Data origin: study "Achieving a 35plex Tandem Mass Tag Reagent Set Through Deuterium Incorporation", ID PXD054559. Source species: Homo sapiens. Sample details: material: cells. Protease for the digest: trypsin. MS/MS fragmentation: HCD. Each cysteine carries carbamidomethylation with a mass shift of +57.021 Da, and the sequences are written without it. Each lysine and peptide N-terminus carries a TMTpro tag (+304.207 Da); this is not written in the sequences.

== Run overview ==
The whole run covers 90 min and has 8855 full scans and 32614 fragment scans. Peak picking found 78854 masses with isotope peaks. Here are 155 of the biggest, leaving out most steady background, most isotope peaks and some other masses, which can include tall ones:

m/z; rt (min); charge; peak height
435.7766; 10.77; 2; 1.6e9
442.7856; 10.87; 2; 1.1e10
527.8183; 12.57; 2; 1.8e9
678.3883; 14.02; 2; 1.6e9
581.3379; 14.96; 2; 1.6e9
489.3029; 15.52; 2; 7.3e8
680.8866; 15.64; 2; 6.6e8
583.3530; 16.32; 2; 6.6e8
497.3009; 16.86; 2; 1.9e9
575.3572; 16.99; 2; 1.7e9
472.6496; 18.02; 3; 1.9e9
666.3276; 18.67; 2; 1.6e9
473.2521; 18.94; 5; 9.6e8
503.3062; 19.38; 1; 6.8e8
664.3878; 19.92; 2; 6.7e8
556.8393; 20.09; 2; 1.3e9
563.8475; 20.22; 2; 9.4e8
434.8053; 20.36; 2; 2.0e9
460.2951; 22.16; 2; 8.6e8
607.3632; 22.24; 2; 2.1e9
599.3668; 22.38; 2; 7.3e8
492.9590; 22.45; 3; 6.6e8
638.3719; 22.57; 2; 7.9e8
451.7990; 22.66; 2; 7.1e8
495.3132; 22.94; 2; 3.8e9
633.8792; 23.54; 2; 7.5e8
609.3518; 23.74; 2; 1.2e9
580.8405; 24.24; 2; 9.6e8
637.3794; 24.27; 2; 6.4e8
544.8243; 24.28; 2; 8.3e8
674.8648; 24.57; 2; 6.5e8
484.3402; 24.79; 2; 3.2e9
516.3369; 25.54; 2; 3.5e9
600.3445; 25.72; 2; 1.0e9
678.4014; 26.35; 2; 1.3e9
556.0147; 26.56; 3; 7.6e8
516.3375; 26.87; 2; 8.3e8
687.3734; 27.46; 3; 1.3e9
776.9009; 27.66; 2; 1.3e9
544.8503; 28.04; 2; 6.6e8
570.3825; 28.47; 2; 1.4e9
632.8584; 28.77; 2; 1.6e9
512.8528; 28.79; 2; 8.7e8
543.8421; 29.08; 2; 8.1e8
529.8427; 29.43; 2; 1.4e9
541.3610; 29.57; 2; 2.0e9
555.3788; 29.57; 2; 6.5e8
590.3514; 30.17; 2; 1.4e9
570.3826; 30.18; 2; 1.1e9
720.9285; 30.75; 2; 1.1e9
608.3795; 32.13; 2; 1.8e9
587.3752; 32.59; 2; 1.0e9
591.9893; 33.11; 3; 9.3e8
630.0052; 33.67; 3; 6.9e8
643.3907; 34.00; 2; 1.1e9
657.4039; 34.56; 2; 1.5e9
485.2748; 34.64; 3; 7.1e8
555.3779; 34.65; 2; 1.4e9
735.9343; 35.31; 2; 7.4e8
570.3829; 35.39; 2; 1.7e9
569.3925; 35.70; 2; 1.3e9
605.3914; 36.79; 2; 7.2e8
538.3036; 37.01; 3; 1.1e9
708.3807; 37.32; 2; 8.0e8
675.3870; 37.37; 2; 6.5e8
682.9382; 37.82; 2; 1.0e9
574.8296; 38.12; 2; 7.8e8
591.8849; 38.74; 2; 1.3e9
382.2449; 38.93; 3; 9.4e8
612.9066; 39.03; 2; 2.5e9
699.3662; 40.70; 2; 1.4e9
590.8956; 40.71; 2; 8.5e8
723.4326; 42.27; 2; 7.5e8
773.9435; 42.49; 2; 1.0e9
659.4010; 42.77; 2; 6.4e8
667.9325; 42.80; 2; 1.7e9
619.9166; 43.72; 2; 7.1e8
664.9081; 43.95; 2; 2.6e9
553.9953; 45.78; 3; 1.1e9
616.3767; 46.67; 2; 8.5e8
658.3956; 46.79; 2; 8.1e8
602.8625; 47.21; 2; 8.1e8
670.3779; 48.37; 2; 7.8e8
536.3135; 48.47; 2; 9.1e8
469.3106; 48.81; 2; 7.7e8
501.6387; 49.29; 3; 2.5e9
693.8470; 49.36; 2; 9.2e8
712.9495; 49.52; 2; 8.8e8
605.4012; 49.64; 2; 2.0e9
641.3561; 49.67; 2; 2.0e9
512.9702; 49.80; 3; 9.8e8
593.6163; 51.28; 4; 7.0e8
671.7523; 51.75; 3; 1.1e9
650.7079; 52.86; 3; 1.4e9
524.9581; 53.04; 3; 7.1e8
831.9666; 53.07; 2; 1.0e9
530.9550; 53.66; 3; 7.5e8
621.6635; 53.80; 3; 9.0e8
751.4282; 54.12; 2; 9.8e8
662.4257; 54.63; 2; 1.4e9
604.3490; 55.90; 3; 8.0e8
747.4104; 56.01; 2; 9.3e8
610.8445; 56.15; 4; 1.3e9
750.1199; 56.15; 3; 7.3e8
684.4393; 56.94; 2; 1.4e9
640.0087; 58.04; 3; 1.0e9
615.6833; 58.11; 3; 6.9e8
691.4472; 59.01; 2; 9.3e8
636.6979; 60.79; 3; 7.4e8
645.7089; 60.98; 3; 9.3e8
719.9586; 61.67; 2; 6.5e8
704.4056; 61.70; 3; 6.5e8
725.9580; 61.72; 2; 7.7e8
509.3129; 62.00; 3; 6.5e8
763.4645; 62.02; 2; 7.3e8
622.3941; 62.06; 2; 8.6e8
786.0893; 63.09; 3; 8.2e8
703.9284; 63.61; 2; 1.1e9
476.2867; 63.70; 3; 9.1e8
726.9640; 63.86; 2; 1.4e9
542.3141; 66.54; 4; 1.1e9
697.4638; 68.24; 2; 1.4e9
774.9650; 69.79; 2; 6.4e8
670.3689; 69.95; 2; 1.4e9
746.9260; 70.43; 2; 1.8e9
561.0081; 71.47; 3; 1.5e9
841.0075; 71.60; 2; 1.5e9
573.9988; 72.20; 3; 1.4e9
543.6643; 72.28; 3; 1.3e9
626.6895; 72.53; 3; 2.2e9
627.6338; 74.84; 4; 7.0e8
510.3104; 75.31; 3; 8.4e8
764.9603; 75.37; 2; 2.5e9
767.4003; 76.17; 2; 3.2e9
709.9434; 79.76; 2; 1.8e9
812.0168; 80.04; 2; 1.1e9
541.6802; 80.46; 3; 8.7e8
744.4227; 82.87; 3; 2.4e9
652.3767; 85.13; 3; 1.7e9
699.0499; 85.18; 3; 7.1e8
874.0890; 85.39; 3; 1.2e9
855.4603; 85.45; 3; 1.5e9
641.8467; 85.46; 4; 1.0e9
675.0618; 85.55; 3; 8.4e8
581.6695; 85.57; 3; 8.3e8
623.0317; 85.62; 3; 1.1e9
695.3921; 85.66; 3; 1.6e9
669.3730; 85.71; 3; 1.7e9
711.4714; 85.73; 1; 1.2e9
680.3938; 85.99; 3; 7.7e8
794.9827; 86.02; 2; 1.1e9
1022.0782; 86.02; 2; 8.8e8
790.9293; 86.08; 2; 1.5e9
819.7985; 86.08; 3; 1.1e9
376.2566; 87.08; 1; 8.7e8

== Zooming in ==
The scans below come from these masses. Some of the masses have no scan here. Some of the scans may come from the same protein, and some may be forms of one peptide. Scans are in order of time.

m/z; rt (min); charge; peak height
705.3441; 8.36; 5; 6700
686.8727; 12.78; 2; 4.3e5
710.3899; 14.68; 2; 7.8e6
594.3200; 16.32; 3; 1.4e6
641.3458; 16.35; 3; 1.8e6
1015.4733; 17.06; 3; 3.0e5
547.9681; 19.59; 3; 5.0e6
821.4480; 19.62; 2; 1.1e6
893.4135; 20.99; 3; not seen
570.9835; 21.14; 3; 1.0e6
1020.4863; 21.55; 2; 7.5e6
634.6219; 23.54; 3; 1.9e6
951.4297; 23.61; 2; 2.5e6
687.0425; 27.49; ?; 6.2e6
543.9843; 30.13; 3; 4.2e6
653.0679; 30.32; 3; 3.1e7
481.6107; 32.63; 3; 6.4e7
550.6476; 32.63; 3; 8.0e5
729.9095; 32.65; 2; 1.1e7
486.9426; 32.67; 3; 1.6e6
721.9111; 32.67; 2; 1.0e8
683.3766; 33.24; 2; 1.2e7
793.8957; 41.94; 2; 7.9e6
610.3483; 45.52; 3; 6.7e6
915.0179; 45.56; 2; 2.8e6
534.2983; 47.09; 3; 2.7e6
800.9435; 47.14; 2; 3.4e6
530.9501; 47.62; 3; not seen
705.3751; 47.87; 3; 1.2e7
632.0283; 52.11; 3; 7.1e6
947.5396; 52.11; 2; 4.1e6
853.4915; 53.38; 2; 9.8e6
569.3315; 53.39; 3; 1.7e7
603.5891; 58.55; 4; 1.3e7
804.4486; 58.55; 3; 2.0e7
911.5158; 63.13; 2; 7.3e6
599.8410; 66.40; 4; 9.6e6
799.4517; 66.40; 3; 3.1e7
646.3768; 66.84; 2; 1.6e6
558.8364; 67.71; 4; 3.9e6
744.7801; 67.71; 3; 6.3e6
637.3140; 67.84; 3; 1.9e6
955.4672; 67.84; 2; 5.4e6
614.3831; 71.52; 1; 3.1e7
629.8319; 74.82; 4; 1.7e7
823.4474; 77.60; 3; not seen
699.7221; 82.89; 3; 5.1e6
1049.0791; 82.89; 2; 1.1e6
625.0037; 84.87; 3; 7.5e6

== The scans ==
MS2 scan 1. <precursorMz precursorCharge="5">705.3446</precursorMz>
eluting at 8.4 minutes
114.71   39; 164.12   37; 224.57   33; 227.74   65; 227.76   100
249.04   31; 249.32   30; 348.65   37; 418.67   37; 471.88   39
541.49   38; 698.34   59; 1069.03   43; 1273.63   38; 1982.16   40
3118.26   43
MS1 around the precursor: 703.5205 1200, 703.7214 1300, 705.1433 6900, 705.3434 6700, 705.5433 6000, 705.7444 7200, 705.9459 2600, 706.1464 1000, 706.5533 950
Peak annotations: no ion series assigned
Putative peptide: unidentified

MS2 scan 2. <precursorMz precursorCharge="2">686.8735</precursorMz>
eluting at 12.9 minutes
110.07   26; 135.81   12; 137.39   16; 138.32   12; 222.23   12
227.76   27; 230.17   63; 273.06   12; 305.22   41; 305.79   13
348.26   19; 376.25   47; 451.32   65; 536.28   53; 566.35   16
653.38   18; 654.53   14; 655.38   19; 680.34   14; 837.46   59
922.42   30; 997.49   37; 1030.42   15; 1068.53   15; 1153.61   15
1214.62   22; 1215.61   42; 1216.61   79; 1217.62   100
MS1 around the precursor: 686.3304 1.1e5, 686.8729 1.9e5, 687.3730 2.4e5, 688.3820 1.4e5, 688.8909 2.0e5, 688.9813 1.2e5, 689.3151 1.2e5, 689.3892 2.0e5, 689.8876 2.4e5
Peak annotations:
451.32	y1 +K
566.35	y2 +D
653.38	y3 +S
837.46	y5 +PS
997.49	y6 +C
376.25	b1 +A
536.28	b2 +C
922.42	b6
348.26	a1
305.22	whole tag
Putative peptide: ACPSSDK (confidence 98%)

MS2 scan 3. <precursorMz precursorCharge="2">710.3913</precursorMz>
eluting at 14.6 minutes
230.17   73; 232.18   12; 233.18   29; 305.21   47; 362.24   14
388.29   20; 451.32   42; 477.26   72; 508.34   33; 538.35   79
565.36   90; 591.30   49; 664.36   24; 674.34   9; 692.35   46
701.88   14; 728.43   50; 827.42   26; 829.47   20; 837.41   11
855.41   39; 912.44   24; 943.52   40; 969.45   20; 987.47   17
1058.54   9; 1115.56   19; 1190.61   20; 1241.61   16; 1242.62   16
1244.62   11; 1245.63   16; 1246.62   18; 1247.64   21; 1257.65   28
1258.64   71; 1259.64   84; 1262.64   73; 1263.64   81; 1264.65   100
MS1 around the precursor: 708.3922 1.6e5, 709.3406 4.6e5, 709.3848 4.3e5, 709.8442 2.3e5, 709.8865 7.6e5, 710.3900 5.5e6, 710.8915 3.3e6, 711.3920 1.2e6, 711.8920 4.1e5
Peak annotations:
451.32	y1 +K
508.34	y2 +G
565.36	y3 +G
728.43	y4 +Y
829.47	y5 +T
943.52	y6 +N
1058.54	y7 +D
362.24	b1 +G
477.26	b2 +D
591.30	b3 +N
692.35	b4 +T
855.41	b5 +Y
912.44	b6 +G
969.45	b7 +G
674.34	b4-H2O
837.41	b5-H2O
664.36	a4
827.42	a5
701.88	prec-NH3++
305.21	whole tag
Putative peptide: GDNTYGGK (confidence 99%)

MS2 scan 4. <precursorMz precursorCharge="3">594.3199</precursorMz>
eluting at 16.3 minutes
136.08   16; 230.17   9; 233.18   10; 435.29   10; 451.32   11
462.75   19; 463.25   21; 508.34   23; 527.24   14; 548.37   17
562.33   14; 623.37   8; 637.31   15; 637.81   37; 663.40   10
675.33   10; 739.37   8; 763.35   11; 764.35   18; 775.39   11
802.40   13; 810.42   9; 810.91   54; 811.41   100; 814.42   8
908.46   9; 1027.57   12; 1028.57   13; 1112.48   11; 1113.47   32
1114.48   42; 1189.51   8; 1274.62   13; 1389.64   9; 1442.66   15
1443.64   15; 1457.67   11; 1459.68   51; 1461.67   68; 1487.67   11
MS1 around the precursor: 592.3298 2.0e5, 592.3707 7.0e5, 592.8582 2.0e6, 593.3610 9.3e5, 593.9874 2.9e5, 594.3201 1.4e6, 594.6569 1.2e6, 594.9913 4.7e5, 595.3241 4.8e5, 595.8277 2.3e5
Peak annotations:
451.32	y1 +K
508.34	y2 +G
623.37	y3 +D
462.75	b5++
637.31	b8++ +AYD
663.40	b3-H2O
136.08	imm Y
463.25	b5++ M+1
Putative peptide: GYRQDAYDGK (confidence 90%)

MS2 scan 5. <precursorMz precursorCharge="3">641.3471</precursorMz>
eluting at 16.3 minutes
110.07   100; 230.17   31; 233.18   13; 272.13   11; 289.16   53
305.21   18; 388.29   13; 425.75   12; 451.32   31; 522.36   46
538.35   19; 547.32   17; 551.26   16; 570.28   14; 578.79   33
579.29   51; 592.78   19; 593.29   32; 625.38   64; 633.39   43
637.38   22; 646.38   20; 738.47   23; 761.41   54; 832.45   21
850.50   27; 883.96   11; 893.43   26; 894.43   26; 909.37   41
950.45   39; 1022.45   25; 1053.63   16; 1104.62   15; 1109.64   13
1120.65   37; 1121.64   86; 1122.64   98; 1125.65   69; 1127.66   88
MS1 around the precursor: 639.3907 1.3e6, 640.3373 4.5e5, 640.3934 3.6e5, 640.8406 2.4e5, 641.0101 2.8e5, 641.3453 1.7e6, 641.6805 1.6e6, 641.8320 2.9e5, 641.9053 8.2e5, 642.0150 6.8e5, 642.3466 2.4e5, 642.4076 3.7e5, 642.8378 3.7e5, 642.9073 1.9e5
Peak annotations:
451.32	y1 +K
538.35	y2 +S
625.38	y3 +S
738.47	y4 +I
893.43	b7
950.45	b8 +G
592.78	b10++ +PH
110.07	imm H
305.21	whole tag
894.43	b7 M+1
Putative peptide: TNSGGGDGPHISSK (confidence 90%)
Likely interfering peptide: GANVDAK [z=2] - y2 522.36, b3 547.32, y3 637.38, b4 646.38, b5 761.41, b6 832.45, y5 850.50

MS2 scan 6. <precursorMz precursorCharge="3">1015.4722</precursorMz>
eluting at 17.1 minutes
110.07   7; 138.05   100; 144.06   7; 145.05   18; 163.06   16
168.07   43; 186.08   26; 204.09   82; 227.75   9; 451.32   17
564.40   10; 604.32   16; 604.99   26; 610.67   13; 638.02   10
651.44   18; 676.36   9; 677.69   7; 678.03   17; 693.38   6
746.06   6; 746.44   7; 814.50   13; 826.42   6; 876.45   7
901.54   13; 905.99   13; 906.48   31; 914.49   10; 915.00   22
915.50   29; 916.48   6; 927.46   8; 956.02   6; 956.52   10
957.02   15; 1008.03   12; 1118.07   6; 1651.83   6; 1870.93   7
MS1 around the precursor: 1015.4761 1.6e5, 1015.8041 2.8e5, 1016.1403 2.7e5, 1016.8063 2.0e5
Peak annotations:
451.32	y1 +K
564.40	y2 +L
651.44	y3 +S
814.50	y4 +Y
901.54	y5 +S
676.36	b3 +ENQ
927.46	b5 +NH
138.05	ox HexNAc fragment
144.06	ox HexNAc fragment
168.07	ox HexNAc-2H2O
186.08	ox HexNAc-H2O
204.09	ox HexNAc
677.69	Y1+++
914.49	Y0++
110.07	imm H
678.03	Y1+++ M+1
915.00	Y0++ M+1
915.50	Y0++ M+2
Putative peptide: ENQN(HexNAc2Hex5)HSYSLK (confidence 90%)

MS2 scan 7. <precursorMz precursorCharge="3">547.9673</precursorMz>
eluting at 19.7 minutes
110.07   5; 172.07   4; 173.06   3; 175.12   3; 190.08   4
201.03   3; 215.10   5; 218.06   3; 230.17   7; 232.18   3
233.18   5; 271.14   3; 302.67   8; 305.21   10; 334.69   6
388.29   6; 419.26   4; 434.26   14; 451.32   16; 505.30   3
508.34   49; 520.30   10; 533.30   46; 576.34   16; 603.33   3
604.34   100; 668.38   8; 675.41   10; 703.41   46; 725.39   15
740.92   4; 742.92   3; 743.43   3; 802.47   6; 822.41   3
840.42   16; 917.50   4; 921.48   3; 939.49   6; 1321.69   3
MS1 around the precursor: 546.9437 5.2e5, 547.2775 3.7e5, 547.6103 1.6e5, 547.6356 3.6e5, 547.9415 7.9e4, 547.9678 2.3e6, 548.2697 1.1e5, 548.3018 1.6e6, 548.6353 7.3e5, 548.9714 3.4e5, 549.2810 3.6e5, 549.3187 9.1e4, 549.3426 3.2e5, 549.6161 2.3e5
Peak annotations:
451.32	y1 +K
508.34	y2 +G
668.38	y3 +C
334.69	y3++
725.39	y4 +G
840.42	y5 +D
939.49	y6 +V
419.26	b2 +GG
533.30	b3 +N
604.34	b4 +A
703.41	b5 +V
802.47	b6 +V
917.50	b7 +D
822.41	y5-H2O
921.48	y6-H2O
505.30	a3
576.34	a4
675.41	a5
172.07	int GN
173.06	int DG
215.10	int VD
218.06	int GC
305.21	whole tag
Putative peptide: GGNAVVDGCGK (confidence 99%)

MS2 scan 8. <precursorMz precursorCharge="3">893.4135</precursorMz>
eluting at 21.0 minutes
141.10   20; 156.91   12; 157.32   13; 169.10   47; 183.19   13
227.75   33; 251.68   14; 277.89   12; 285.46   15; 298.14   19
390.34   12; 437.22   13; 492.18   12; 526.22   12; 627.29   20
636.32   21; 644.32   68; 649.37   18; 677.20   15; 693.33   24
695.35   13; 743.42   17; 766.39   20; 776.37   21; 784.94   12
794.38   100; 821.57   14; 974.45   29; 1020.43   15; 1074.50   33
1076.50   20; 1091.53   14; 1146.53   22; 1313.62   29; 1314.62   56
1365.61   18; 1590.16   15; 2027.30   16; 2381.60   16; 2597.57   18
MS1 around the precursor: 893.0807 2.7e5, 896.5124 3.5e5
Peak annotations:
644.32	y6
974.45	y10
1146.53	y12 +AT
1314.62	y14 +PA
636.32	b3 +SED
693.33	b4 +G
794.38	b5 +T
1091.53	b8 +PAE
627.29	y6-NH3
776.37	b5-H2O
766.39	a5
141.10	int PA-CO
169.10	int PA
298.14	int PAE
Putative peptide: SEDGTPAEDGTPAATGGSQ(deam)PPSMGR (confidence 75%); SEDGTPAEDGTPAATGGSQPPSMGR at M+1 (confidence 10%)
The 1 Da shift has two readings: isotope or deamidation.

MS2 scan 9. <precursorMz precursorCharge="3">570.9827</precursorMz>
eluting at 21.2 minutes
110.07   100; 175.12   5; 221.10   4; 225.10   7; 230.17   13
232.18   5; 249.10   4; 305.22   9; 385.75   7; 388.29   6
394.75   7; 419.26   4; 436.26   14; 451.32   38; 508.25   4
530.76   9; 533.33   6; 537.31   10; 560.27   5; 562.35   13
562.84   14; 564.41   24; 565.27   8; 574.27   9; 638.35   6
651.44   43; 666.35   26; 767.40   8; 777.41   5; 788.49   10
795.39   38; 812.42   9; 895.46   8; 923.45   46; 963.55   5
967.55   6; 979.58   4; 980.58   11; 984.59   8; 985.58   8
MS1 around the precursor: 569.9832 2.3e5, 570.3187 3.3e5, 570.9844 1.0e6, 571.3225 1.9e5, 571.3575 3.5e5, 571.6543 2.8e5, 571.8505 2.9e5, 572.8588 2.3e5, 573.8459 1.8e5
Peak annotations:
451.32	y1 +K
564.41	y2 +L
651.44	y3 +S
788.49	y4 +H
394.75	y4++
638.35	y8++
436.26	b1 +M
537.31	b2 +T
666.35	b3 +E
795.39	b4 +E
923.45	b5 +Q
530.76	b6++ +H
574.27	b7++ +S
385.75	y4-H2O++
565.27	b7-H2O++
767.40	a4
895.46	a5
225.10	int HS
110.07	imm H
305.22	whole tag
Putative peptide: MTEEQHSLK (confidence 99%)

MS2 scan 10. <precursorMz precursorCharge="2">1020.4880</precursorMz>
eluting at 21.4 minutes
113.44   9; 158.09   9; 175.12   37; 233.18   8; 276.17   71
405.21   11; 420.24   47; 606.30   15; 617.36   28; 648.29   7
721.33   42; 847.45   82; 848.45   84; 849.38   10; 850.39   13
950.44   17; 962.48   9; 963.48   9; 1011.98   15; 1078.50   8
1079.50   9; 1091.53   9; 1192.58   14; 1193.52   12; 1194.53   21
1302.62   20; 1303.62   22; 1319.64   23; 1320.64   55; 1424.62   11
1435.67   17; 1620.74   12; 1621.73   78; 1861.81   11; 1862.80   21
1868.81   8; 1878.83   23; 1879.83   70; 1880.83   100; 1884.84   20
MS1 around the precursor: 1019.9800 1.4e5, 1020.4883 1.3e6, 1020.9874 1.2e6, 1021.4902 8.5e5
Peak annotations:
175.12	y1 +R
276.17	y2 +T
405.21	y3 +E
617.36	y5 +LV
847.45	y7 +TE
962.48	y8 +D
1319.64	y11 +QTQ
1620.74	y14 +GED
420.24	b1 +D
606.30	b3 +GE
721.33	b4 +D
849.38	b5 +Q
950.44	b6 +T
1078.50	b7 +Q
1193.52	b8 +D
158.09	y1-NH3
1302.62	y11-NH3
1011.98	prec-NH3++
848.45	y7 M+1
963.48	y8 M+1
1079.50	b7 M+1
1303.62	y11-NH3 M+1
Putative peptide: DGEDQTQDTELVETR (confidence 99%)

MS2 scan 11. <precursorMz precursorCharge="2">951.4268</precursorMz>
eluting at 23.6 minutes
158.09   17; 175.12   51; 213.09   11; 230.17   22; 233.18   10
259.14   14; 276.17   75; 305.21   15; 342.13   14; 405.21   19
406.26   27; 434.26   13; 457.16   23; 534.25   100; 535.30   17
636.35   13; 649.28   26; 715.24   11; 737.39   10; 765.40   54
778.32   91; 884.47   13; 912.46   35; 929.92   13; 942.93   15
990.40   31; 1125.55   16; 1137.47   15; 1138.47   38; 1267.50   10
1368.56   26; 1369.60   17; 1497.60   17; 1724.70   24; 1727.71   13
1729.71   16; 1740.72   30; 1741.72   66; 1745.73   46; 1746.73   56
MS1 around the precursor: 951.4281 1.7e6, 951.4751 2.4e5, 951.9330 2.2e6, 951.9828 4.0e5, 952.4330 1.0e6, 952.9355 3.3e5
Peak annotations:
175.12	y1 +R
276.17	y2 +T
405.21	y3 +E
534.25	y4 +E
649.28	y5 +D
778.32	y6 +E
990.40	y8 +PD
1137.47	y9 +F
406.26	b1 +T
535.30	b2 +E
636.35	b3 +T
765.40	b4 +E
912.46	b5 +F
158.09	y1-NH3
259.14	y2-NH3
737.39	a4
884.47	a5
942.93	prec-NH3++
213.09	int PD
342.13	int PDE
457.16	int PDED
715.24	int PDEDEE
305.21	whole tag
Putative peptide: TETEFPDEDEETR (confidence 90%)

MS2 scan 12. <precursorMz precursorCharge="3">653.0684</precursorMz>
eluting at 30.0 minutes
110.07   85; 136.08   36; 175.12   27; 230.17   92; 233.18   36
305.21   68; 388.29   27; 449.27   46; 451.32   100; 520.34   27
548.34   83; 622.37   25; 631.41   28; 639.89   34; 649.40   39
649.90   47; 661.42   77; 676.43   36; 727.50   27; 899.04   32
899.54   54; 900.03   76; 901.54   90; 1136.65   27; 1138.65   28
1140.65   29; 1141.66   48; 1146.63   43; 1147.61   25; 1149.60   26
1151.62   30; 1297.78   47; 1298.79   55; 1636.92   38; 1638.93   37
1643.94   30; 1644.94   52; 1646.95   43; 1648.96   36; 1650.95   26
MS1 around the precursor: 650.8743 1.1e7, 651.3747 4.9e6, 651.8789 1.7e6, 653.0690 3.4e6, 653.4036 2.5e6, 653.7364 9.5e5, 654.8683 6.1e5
Peak annotations:
451.32	y1 +K
449.27	b2 +GS
548.34	b3 +V
661.42	b4 +L
639.89	y6-H2O++
520.34	a3
305.21	whole tag
Putative peptide: GSVLPNSDKK (confidence 65%)

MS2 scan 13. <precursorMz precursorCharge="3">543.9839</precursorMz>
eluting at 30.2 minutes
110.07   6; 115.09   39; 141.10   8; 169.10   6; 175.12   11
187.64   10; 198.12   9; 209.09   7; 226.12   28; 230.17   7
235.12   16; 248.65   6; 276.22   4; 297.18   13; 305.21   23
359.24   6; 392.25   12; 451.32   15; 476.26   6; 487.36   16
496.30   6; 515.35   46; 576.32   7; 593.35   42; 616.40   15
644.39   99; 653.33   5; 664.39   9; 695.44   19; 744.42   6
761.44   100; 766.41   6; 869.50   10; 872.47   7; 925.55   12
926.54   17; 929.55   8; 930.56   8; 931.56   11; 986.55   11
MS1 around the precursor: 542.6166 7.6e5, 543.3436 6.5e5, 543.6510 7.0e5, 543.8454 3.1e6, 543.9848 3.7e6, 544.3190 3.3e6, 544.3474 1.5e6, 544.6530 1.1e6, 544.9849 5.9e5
Peak annotations:
175.12	y1 +R
359.24	y3 +LA
496.30	y4 +H
248.65	y4++
593.35	y5 +P
297.18	y5++
664.39	y6 +A
761.44	y7 +P
986.55	y9 +PQ
515.35	b2 +PL
644.39	b3 +E
869.50	b5 +PQ
576.32	y5-NH3
744.42	y7-NH3
872.47	y8-NH3
487.36	a2
616.40	a3
141.10	int PA-CO
169.10	int PA
198.12	int PQ-CO
226.12	int PQ
235.12	int PH
110.07	imm H
305.21	whole tag
Putative peptide: PLEPQPAPHLAR (confidence 99%)

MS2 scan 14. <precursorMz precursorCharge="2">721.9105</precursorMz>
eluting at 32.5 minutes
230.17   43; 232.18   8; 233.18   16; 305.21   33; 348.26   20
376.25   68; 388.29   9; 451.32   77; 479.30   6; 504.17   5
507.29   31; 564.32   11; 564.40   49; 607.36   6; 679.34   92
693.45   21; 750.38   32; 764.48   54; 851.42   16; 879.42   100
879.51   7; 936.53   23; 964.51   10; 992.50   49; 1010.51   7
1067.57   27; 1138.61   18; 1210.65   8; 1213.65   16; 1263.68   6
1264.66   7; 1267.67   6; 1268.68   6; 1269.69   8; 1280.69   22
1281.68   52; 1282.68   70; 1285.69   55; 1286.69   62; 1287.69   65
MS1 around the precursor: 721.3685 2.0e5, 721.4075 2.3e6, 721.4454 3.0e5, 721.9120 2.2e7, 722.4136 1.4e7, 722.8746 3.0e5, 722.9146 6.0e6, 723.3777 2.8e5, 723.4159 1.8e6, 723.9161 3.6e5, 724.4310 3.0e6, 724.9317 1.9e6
Peak annotations:
451.32	y1 +K
564.40	y2 +I
693.45	y3 +E
764.48	y4 +A
879.51	y5 +D
936.53	y6 +G
1067.57	y7 +M
376.25	b1 +A
507.29	b2 +M
564.32	b3 +G
679.34	b4 +D
750.38	b5 +A
879.42	b6 +E
992.50	b7 +I
348.26	a1
479.30	a2
851.42	a6
964.51	a7
305.21	whole tag
Putative peptide: AMGDAEIK (confidence 99%)

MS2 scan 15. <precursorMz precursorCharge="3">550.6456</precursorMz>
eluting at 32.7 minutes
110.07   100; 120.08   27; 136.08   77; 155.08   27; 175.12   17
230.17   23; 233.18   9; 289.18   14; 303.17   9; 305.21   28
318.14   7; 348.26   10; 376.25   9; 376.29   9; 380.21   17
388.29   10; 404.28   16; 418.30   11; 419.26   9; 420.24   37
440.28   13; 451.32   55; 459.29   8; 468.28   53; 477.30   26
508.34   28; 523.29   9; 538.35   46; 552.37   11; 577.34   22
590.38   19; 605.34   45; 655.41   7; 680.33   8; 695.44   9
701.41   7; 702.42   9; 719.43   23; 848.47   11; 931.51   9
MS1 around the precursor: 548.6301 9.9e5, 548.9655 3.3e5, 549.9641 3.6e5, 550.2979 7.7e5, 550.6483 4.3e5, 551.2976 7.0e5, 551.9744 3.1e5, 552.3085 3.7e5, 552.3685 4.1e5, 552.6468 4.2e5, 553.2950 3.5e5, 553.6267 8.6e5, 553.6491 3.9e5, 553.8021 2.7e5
Peak annotations:
451.32	y1 +K
538.35	y2 +S
701.41	y3 +Y
931.51	y5 +ET
376.25	b1 +A
477.30	b2 +T
590.38	b3 +I
719.43	b4 +E
848.47	b5 +E
459.29	b2-H2O
348.26	a1
136.08	imm Y
305.21	whole tag
Putative peptide: ATIEETYSK (confidence 99%)

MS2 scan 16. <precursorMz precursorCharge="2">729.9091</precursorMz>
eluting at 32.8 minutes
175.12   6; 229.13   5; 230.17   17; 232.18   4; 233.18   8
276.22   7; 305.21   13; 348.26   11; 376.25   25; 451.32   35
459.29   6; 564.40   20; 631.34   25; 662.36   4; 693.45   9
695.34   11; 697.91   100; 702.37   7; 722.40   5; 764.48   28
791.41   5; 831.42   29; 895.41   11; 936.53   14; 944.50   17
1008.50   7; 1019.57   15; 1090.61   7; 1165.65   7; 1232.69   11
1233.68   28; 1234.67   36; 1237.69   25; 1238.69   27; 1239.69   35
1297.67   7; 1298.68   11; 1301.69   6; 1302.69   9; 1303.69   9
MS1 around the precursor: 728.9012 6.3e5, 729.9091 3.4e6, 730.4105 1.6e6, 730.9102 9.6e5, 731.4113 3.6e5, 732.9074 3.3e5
Relative to scan 14, the neutral mass is about 16.00 Da heavier. Shared peaks include that scan's b1, y1, y2, y3, y4 and y6. Shifted by that mass: scan 14's b4 to 695.34, b6 to 895.41, b7 to 1008.50.
Peak annotations:
451.32	y1 +K
564.40	y2 +I
693.45	y3 +E
764.48	y4 +A
936.53	y6 +GD
376.25	b1 +A
695.34	b4 +M(ox)GD
895.41	b6 +AE
1008.50	b7 +I
1019.57	y7-CH4SO
459.29	b2-CH4SO
631.34	b4-CH4SO
702.37	b5-CH4SO
831.42	b6-CH4SO
944.50	b7-CH4SO
348.26	a1
697.91	prec-CH4SO++
305.21	whole tag
Putative peptide: AM(ox)GDAEIK (confidence 99%)

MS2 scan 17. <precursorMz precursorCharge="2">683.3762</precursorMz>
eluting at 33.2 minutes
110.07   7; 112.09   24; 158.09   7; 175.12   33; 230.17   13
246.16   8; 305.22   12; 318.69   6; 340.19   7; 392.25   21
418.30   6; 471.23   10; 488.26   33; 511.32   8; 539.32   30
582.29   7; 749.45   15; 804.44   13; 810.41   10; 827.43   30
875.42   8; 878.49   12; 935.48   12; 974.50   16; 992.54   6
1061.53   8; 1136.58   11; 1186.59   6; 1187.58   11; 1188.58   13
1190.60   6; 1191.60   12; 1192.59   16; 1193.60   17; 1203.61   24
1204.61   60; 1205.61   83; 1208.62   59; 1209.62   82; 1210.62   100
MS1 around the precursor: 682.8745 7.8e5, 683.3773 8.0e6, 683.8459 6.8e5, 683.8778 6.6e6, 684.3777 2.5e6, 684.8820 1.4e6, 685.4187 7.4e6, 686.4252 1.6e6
Peak annotations:
175.12	y1 +R
246.16	y2 +A
488.26	y4 +NQ
827.43	y7 +PLE
974.50	y8 +F
392.25	b1 +S
539.32	b2 +F
749.45	b4 +PL
878.49	b5 +E
992.54	b6 +N
158.09	y1-NH3
471.23	y4-NH3
810.41	y7-NH3
511.32	a2
340.19	int PLE
582.29	int PLENQ
112.09	imm R-NH3
305.22	whole tag
Putative peptide: SFPLENQAR (confidence 99%)

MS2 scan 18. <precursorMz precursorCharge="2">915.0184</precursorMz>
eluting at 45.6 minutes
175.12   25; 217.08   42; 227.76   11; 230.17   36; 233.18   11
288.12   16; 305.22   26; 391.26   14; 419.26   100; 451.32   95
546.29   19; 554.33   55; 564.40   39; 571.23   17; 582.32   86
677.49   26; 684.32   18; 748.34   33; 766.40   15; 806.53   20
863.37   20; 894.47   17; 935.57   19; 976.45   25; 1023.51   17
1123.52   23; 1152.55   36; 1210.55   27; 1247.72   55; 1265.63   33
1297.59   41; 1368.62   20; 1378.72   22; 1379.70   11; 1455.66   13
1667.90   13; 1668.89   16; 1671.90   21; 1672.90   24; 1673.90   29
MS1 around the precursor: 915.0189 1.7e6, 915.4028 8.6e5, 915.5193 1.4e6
Peak annotations:
451.32	y1 +K
564.40	y2 +I
677.49	y3 +L
806.53	y4 +E
935.57	y5 +E
1247.72	y8 +PSQ
419.26	b1 +N
582.32	b2 +Y
766.40	b4 +PS
894.47	b5 +Q
1023.51	b6 +E
1152.55	b7 +E
1265.63	b8 +L
1378.72	b9 +I
391.26	a1
554.33	a2
571.23	int PSQEE
684.32	int PSQEEL
305.22	whole tag
Putative peptide: NYPSQEELIK (confidence 99%)

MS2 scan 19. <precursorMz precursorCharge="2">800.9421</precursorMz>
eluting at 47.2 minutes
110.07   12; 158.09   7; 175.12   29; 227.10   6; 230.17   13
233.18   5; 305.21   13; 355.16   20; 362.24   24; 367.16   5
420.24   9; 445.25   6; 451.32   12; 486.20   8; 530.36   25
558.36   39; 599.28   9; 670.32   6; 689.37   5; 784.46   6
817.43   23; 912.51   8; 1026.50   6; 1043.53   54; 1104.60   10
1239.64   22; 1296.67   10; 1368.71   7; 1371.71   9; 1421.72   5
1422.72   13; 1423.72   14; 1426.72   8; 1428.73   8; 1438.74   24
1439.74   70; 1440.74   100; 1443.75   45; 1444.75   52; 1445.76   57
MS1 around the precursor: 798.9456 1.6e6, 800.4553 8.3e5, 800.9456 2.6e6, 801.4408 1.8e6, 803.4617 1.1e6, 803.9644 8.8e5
Peak annotations:
175.12	y1 +R
445.25	y4 +AQA
689.37	y6 +ML
817.43	y7 +Q
1043.53	y9 +PE
1239.64	y11 +PV
362.24	b1 +G
558.36	b3 +PV
784.46	b5 +PE
912.51	b6 +Q
158.09	y1-NH3
1026.50	y9-NH3
530.36	a3
355.16	int PEQ
486.20	int PEQM
599.28	int PEQML
670.32	int PEQMLA
305.21	whole tag
Putative peptide: GPVPEQMLAQAR (confidence 99%)

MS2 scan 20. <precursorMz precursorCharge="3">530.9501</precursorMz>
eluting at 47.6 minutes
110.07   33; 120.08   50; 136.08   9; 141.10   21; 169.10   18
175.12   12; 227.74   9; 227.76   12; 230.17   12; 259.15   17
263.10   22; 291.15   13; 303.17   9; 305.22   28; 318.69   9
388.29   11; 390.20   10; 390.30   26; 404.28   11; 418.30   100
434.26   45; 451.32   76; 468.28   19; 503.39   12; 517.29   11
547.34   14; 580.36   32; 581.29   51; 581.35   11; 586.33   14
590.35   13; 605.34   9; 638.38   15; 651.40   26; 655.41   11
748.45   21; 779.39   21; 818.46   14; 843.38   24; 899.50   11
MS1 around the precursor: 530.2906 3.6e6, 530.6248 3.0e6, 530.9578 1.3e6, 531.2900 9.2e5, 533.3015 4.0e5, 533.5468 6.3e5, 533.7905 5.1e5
Peak annotations:
451.32	y1 +K
580.36	y2 +E
651.40	y3 +A
748.45	y4 +P
434.26	b1 +E
581.29	b2 +M(ox)
843.38	b4 +FD
517.29	b2-CH4SO
779.39	b4-CH4SO
120.08	imm F
305.22	whole tag
Putative peptide: EM(ox)FDPAEK (confidence 99%)

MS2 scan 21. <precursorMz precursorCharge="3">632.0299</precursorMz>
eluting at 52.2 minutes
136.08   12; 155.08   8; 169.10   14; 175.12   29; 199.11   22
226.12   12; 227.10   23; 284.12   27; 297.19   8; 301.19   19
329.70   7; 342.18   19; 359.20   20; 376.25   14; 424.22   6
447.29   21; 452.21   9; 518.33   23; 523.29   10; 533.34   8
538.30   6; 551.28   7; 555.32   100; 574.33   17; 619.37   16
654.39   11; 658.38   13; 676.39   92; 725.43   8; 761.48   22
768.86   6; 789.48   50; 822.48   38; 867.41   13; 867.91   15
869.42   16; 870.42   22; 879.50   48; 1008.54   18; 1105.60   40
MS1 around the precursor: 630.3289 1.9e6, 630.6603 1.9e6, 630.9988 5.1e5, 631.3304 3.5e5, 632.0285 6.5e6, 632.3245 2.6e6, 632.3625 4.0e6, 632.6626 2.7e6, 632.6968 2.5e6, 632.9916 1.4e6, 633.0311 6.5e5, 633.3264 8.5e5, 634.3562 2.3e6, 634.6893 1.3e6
Peak annotations:
175.12	y1 +R
359.20	y3 +PS
555.32	y5 +PV
654.39	y6 +V
725.43	y7 +A
822.48	y8 +P
879.50	y9 +G
1008.54	y10 +E
1105.60	y11 +P
376.25	b1 +A
447.29	b2 +A
518.33	b3 +A
619.37	b4 +T
676.39	b5 +G
789.48	b6 +L
342.18	y3-NH3
538.30	y5-NH3
658.38	b5-H2O
761.48	a6
155.08	int GP
169.10	int PA
199.11	int PE-CO
226.12	int GPA
227.10	int PE
284.12	int PEG
452.21	int PEGPA
551.28	int PEGPAV
Putative peptide: AAATGLPEGPAVPVPSR (confidence 99%)

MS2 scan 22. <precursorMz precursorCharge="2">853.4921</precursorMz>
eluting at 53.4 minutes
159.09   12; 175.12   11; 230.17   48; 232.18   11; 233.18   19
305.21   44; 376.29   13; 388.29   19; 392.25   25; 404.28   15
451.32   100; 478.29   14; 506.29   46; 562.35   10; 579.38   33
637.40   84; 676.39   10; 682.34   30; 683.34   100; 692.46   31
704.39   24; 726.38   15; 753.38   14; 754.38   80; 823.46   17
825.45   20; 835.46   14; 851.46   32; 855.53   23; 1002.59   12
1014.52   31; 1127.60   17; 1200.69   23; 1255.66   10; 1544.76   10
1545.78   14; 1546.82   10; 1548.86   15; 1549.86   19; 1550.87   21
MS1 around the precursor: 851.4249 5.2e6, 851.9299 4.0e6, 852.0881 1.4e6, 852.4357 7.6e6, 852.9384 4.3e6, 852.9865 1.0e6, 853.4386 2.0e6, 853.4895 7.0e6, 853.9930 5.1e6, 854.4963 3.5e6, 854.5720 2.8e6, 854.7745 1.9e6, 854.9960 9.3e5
Peak annotations:
451.32	y1 +K
579.38	y2 +Q
692.46	y3 +L
855.53	y4 +Y
1002.59	y5 +F
1200.69	y7 +PT
392.25	b1 +S
506.29	b2 +N
704.39	b4 +PT
851.46	b5 +F
1014.52	b6 +Y
1127.60	b7 +L
1255.66	b8 +Q
562.35	y2-NH3
478.29	a2
676.39	a4
823.46	a5
305.21	whole tag
Putative peptide: SNPTFYLQK (confidence 99%)

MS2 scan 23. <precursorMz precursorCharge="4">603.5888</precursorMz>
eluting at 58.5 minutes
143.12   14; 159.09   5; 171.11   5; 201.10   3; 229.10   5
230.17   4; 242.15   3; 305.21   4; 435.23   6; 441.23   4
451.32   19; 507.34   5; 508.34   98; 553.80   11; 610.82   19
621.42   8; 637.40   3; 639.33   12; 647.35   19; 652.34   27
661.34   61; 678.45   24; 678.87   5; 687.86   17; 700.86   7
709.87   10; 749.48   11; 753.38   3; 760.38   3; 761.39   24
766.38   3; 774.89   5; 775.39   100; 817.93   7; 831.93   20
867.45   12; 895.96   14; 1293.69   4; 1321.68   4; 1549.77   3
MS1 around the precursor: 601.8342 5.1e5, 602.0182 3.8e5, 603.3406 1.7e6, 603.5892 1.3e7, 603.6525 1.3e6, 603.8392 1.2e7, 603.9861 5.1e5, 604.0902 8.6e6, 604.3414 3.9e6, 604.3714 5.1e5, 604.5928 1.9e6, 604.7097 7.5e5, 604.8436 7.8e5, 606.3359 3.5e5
Peak annotations:
451.32	y1 +K
508.34	y2 +G
621.42	y3 +L
678.45	y4 +G
749.48	y5 +A
553.80	b7++
610.82	b8++ +N
1321.68	b9 +T
661.34	b9++
709.87	b10++ +P
1549.77	b11 +M
775.39	b11++
831.93	b12++ +I
867.45	b13++ +A
895.96	b14++ +G
652.34	b9-H2O++
700.86	b10-H2O++
766.38	b11-H2O++
1293.69	a9
143.12	int GL-CO
171.11	int GL
201.10	int PM-CO
229.10	int PM
242.15	int IAG
305.21	whole tag
Putative peptide: NFRPGTENTPMIAGLGK (confidence 99%)

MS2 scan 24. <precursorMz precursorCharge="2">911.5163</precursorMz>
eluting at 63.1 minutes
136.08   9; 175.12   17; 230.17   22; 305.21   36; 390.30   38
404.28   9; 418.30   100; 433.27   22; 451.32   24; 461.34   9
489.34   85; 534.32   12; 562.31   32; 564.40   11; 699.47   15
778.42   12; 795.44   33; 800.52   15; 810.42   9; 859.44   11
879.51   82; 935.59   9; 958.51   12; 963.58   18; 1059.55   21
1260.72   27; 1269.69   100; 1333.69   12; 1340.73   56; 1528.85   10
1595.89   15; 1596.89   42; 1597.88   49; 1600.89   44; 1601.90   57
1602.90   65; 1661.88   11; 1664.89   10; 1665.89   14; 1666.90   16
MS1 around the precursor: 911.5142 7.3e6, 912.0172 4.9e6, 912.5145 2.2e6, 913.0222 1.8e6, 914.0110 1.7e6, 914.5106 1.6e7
Peak annotations:
451.32	y1 +K
564.40	y2 +L
1260.72	y8
433.27	b1 +Q
562.31	b2 +E
534.32	a2
305.21	whole tag
Putative peptide: QEPPEMELLK (confidence 80%)
Likely interfering peptide: LAPITYPQGLAM(ox)AR [z=2] - y1 175.12, b2 489.34, b4 699.47, b5 800.52, y8 859.44, b6 963.58, y12 1333.69

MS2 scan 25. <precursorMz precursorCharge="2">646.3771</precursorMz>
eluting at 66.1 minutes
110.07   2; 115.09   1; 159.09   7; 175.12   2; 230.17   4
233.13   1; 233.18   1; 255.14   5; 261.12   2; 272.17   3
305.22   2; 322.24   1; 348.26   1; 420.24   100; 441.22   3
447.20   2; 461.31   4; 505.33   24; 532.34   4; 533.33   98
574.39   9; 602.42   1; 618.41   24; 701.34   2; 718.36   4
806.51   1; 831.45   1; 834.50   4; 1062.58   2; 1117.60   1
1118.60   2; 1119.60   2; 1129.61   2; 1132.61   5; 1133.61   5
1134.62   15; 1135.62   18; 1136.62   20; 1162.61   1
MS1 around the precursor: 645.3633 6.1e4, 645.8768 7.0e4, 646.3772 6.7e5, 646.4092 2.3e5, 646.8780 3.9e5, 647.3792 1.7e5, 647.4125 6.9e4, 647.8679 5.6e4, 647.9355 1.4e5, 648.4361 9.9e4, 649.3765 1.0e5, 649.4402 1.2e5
Peak annotations:
175.12	y1 +R
272.17	y2 +P
718.36	y5 +PYW
831.45	y6 +L
461.31	b2 +GV
574.39	b3 +L
834.50	b5 +PY
255.14	y2-NH3
441.22	y3-NH3
701.34	y5-NH3
806.51	a5
159.09	imm W
305.22	whole tag
Putative peptide: GVLPYWPR (confidence 90%)

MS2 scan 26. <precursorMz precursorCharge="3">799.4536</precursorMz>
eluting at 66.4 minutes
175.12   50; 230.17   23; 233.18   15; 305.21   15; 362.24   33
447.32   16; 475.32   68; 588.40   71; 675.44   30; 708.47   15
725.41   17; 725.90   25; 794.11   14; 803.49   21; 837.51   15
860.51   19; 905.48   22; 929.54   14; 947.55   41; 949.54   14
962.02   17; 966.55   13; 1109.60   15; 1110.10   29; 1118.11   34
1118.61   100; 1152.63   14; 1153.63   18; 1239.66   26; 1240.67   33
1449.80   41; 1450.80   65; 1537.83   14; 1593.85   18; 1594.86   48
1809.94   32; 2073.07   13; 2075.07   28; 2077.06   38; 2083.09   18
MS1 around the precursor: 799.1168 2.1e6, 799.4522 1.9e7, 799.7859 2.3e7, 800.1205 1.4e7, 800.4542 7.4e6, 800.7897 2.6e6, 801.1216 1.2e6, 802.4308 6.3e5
Peak annotations:
175.12	y1 +R
708.47	y3 +TK
837.51	y4 +E
966.55	y5 +E
1152.63	y6 +W
1239.66	y7 +S
1449.80	y9 +PL
725.41	y9++
1593.85	y11 +GS
362.24	b1 +G
475.32	b2 +L
588.40	b3 +L
675.44	b4 +S
803.49	b5 +Q
860.51	b6 +G
947.55	b7 +S
929.54	b7-H2O
447.32	a2
305.21	whole tag
725.90	y9++ M+1
1153.63	y6 M+1
1240.67	y7 M+1
1450.80	y9 M+1
Putative peptide: GLLSQGSPLSWEETKR (confidence 99%)

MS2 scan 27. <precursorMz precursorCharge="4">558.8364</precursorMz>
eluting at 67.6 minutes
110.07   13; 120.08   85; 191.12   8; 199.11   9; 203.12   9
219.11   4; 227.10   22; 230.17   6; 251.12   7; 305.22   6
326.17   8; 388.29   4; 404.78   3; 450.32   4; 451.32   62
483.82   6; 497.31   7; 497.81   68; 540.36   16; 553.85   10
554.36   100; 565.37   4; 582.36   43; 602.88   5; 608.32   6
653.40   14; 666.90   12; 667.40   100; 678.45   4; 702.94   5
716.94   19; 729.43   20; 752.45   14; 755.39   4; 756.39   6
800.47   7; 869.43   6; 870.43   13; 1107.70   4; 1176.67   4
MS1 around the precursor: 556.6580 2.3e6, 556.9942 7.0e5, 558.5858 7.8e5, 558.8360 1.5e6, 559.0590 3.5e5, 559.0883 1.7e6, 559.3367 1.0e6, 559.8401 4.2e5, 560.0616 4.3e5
Peak annotations:
451.32	y1 +K
582.36	y2 +M
729.43	y3 +F
800.47	y4 +A
404.78	b2++ +AK
497.81	b4++ +GE
1107.70	b5 +I
554.36	b5++
602.88	b6++ +P
667.40	b7++ +E
716.94	b8++ +V
752.45	b9++ +A
191.12	int AF-CO
199.11	int PE-CO
219.11	int AF
227.10	int PE
326.17	int PEV
120.08	imm F
305.22	whole tag
Putative peptide: AKGEIPEVAFMK (confidence 99%)

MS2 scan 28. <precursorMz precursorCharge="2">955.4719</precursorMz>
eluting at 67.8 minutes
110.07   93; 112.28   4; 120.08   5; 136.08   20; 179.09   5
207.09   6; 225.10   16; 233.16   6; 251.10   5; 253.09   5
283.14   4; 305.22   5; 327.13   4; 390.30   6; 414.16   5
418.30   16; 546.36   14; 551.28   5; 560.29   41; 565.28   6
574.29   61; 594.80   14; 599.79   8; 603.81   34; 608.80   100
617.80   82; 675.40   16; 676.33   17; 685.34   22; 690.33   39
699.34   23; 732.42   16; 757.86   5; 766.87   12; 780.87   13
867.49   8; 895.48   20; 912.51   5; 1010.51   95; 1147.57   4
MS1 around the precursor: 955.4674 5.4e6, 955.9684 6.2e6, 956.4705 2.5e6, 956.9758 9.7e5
Peak annotations:
676.33	y5
418.30	b1 +L
546.36	b2 +Q
675.40	b3 +E
732.42	b4 +G
895.48	b5 +Y
1010.51	b6 +D
1147.57	b7 +H
574.29	b7++
617.80	b8++ +S
699.34	b9++ +Y
780.87	b10++ +Y
565.28	b7-H2O++
608.80	b8-H2O++
690.33	b9-H2O++
390.30	a1
867.49	a5
207.09	int HS-H2O
225.10	int HS
251.10	int SY
253.09	int DH
327.13	int YY
414.16	int SYY
110.07	imm H
120.08	imm F
136.08	imm Y
305.22	whole tag
Putative peptide: LQEGYDHSYYFIA (confidence 99%)

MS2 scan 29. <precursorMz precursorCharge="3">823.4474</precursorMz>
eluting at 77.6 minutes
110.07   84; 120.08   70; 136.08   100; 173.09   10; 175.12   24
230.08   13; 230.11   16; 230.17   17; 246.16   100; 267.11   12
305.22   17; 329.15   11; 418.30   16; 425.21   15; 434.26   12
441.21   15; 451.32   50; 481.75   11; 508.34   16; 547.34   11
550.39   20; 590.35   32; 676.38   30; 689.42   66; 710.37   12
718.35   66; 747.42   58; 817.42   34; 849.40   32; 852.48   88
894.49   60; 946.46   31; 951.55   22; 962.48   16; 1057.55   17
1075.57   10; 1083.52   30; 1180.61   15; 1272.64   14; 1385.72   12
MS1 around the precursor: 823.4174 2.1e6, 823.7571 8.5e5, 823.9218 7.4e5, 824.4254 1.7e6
Peak annotations:
451.32	y1 +K
550.39	y2 +V
849.40	b5
962.48	b6 +L
1075.57	b7 +L
305.22	whole tag
Putative peptide: NSDNNLLSLDGLDNEVK (confidence 90%)

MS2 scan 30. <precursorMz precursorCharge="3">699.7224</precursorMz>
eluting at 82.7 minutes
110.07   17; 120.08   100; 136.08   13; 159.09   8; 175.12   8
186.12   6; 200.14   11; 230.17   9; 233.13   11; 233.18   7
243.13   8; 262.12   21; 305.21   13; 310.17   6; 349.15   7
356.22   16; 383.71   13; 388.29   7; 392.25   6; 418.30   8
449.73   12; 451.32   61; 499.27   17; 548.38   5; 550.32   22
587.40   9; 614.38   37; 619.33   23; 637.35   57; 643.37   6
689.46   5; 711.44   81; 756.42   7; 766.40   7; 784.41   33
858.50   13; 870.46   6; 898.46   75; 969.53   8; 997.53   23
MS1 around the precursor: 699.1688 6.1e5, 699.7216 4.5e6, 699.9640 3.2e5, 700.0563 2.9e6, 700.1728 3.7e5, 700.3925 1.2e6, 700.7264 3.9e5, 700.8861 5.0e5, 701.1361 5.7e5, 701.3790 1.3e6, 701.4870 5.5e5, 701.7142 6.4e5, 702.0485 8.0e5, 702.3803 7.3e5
Peak annotations:
451.32	y1 +K
614.38	y2 +Y
711.44	y3 +P
356.22	y3++
858.50	y4 +F
392.25	b1 +S
550.32	b3 +SA
637.35	b4 +S
784.41	b5 +F
898.46	b6 +N
997.53	b7 +V
969.53	y5-H2O
619.33	b4-H2O
766.40	b5-H2O
756.42	a5
870.46	a6
243.13	int IE
262.12	int FN
349.15	int SFN
120.08	imm F
136.08	imm Y
305.21	whole tag
Putative peptide: SSASFNVIEFPYK (confidence 99%)

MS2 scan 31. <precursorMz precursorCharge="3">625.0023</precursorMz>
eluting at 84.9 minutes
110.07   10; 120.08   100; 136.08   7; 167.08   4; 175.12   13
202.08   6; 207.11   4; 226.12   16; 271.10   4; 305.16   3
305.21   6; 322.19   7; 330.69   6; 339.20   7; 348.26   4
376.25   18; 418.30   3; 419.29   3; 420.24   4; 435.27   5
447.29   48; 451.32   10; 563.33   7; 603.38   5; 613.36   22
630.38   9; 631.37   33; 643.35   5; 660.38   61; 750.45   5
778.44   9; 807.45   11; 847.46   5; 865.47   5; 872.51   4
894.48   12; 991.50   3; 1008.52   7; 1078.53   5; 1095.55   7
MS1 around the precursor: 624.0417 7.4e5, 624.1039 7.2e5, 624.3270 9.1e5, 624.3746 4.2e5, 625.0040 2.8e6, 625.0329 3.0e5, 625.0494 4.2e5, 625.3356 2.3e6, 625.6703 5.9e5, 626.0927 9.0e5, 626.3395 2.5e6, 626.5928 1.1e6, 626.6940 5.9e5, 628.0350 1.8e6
Peak annotations:
175.12	y1 +R
322.19	y2 +F
435.27	y3 +I
563.33	y4 +Q
660.38	y5 +P
330.69	y5++
807.45	y6 +F
894.48	y7 +S
1008.52	y8 +N
1095.55	y9 +S
376.25	b1 +A
447.29	b2 +A
631.37	b4 +PS
778.44	b5 +F
865.47	b6 +S
305.16	y2-NH3
643.35	y5-NH3
991.50	y8-NH3
1078.53	y9-NH3
613.36	b4-H2O
847.46	b6-H2O
348.26	a1
419.29	a2
603.38	a4
750.45	a5
202.08	int SN
226.12	int PQ
339.20	int PQI
120.08	imm F
305.21	whole tag
Putative peptide: AAPSFSNSFPQIFR (confidence 99%)

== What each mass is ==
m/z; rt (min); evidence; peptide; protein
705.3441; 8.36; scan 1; unassigned; -
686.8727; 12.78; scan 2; ACPSSDK; LTN1
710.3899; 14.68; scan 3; GDNTYGGK; SCP2
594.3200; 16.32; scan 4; GYRQDAYDGK; HLA-A
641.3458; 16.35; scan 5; TNSGGGDGPHISSK; RBM33
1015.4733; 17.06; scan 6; ENQN(HexNAc2Hex5)HSYSLK; ITGAV
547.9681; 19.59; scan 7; GGNAVVDGCGK; GCLC
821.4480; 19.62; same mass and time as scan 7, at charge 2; GGNAVVDGCGK; GCLC
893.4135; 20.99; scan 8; SEDGTPAEDGTPAATGGSQ(deam)PPSMGR (uncertain); MYBBP1A
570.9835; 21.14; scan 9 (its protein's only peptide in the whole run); MTEEQHSLK; IFT74 (rests on one peptide)
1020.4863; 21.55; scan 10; DGEDQTQDTELVETR; HLA-A (or a close relative)
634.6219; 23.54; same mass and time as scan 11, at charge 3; TETEFPDEDEETR; RBM33
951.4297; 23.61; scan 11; TETEFPDEDEETR; RBM33
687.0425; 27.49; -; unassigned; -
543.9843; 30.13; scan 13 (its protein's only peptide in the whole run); PLEPQPAPHLAR; EFTUD2 (rests on one peptide)
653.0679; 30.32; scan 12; GSVLPNSDKK (uncertain); SCP2, if the peptide is right
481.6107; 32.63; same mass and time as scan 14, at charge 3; AMGDAEIK; COPB2
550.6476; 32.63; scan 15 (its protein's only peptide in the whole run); ATIEETYSK; FCHO1 (rests on one peptide)
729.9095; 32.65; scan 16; AM(ox)GDAEIK; COPB2
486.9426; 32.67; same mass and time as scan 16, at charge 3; AM(ox)GDAEIK; COPB2
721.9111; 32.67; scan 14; AMGDAEIK; COPB2
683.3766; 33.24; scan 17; SFPLENQAR; MYBBP1A
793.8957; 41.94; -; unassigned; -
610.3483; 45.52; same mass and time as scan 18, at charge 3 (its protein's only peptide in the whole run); NYPSQEELIK; BRCA1 (rests on one peptide)
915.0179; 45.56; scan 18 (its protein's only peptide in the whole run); NYPSQEELIK; BRCA1 (rests on one peptide)
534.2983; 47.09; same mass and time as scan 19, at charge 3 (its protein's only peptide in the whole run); GPVPEQMLAQAR; TEDC1 (rests on one peptide)
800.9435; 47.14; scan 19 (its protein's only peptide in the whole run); GPVPEQMLAQAR; TEDC1 (rests on one peptide)
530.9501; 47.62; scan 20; EM(ox)FDPAEK; CASP6
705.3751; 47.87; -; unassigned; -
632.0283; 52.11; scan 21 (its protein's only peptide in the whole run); AAATGLPEGPAVPVPSR; SLC39A11 (rests on one peptide)
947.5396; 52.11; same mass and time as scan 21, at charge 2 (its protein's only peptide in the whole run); AAATGLPEGPAVPVPSR; SLC39A11 (rests on one peptide)
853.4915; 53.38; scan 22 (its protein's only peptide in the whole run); SNPTFYLQK; ACAD11 (rests on one peptide)
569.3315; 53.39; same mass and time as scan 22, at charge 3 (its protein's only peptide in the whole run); SNPTFYLQK; ACAD11 (rests on one peptide)
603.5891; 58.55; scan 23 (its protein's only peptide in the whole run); NFRPGTENTPMIAGLGK; SCLY (rests on one peptide)
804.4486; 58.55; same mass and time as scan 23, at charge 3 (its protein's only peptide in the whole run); NFRPGTENTPMIAGLGK; SCLY (rests on one peptide)
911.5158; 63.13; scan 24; QEPPEMELLK (uncertain); TRAPPC8, if the peptide is right
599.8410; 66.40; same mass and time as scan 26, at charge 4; GLLSQGSPLSWEETKR; GCLC
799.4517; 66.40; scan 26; GLLSQGSPLSWEETKR; GCLC
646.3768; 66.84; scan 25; GVLPYWPR; LTN1
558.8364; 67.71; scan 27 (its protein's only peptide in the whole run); AKGEIPEVAFMK; NXF1 (rests on one peptide)
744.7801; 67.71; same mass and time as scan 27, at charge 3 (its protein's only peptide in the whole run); AKGEIPEVAFMK; NXF1 (rests on one peptide)
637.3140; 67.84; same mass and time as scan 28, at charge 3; LQEGYDHSYYFIA; ESD
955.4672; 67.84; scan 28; LQEGYDHSYYFIA; ESD
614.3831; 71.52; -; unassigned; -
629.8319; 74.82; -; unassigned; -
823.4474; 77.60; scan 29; NSDNNLLSLDGLDNEVK; TRAPPC8
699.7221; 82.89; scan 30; SSASFNVIEFPYK; ITGAV
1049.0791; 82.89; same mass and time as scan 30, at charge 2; SSASFNVIEFPYK; ITGAV
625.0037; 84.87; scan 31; AAPSFSNSFPQIFR; WARS1

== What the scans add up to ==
- Scans 2 and 25: 2 peptides of E3 ubiquitin-protein ligase listerin (LTN1, O94822). These scans cover residues 101-108 and 722-728 of its 1766 residues.
- Scans 4 and 10: 2 peptides of HLA class I histocompatibility antigen, A alpha chain (HLA-A, P04439). These scans cover residues 136-145 and 244-258 of its 365 residues. 1 of the peptides could also come from a close relative.
- Scans 5 and 11: 2 peptides of RNA-binding protein 33 (RBM33, Q96EV2). These scans cover residues 776-788 and 971-984 of its 1170 residues.
- Scans 6 and 30: 2 peptides of Integrin alpha-V (ITGAV, P06756). These scans cover residues 942-964 of its 1048 residues.
- Scans 7 and 26: 2 peptides of Glutamate--cysteine ligase catalytic subunit (GCLC, P48506). These scans cover residues 2-17 and 493-503 of its 637 residues.
- Scans 8 and 17: 2 peptides of Myb-binding protein 1A (MYBBP1A, Q9BQG0). These scans cover residues 502-510 and 1186-1210 of its 1328 residues.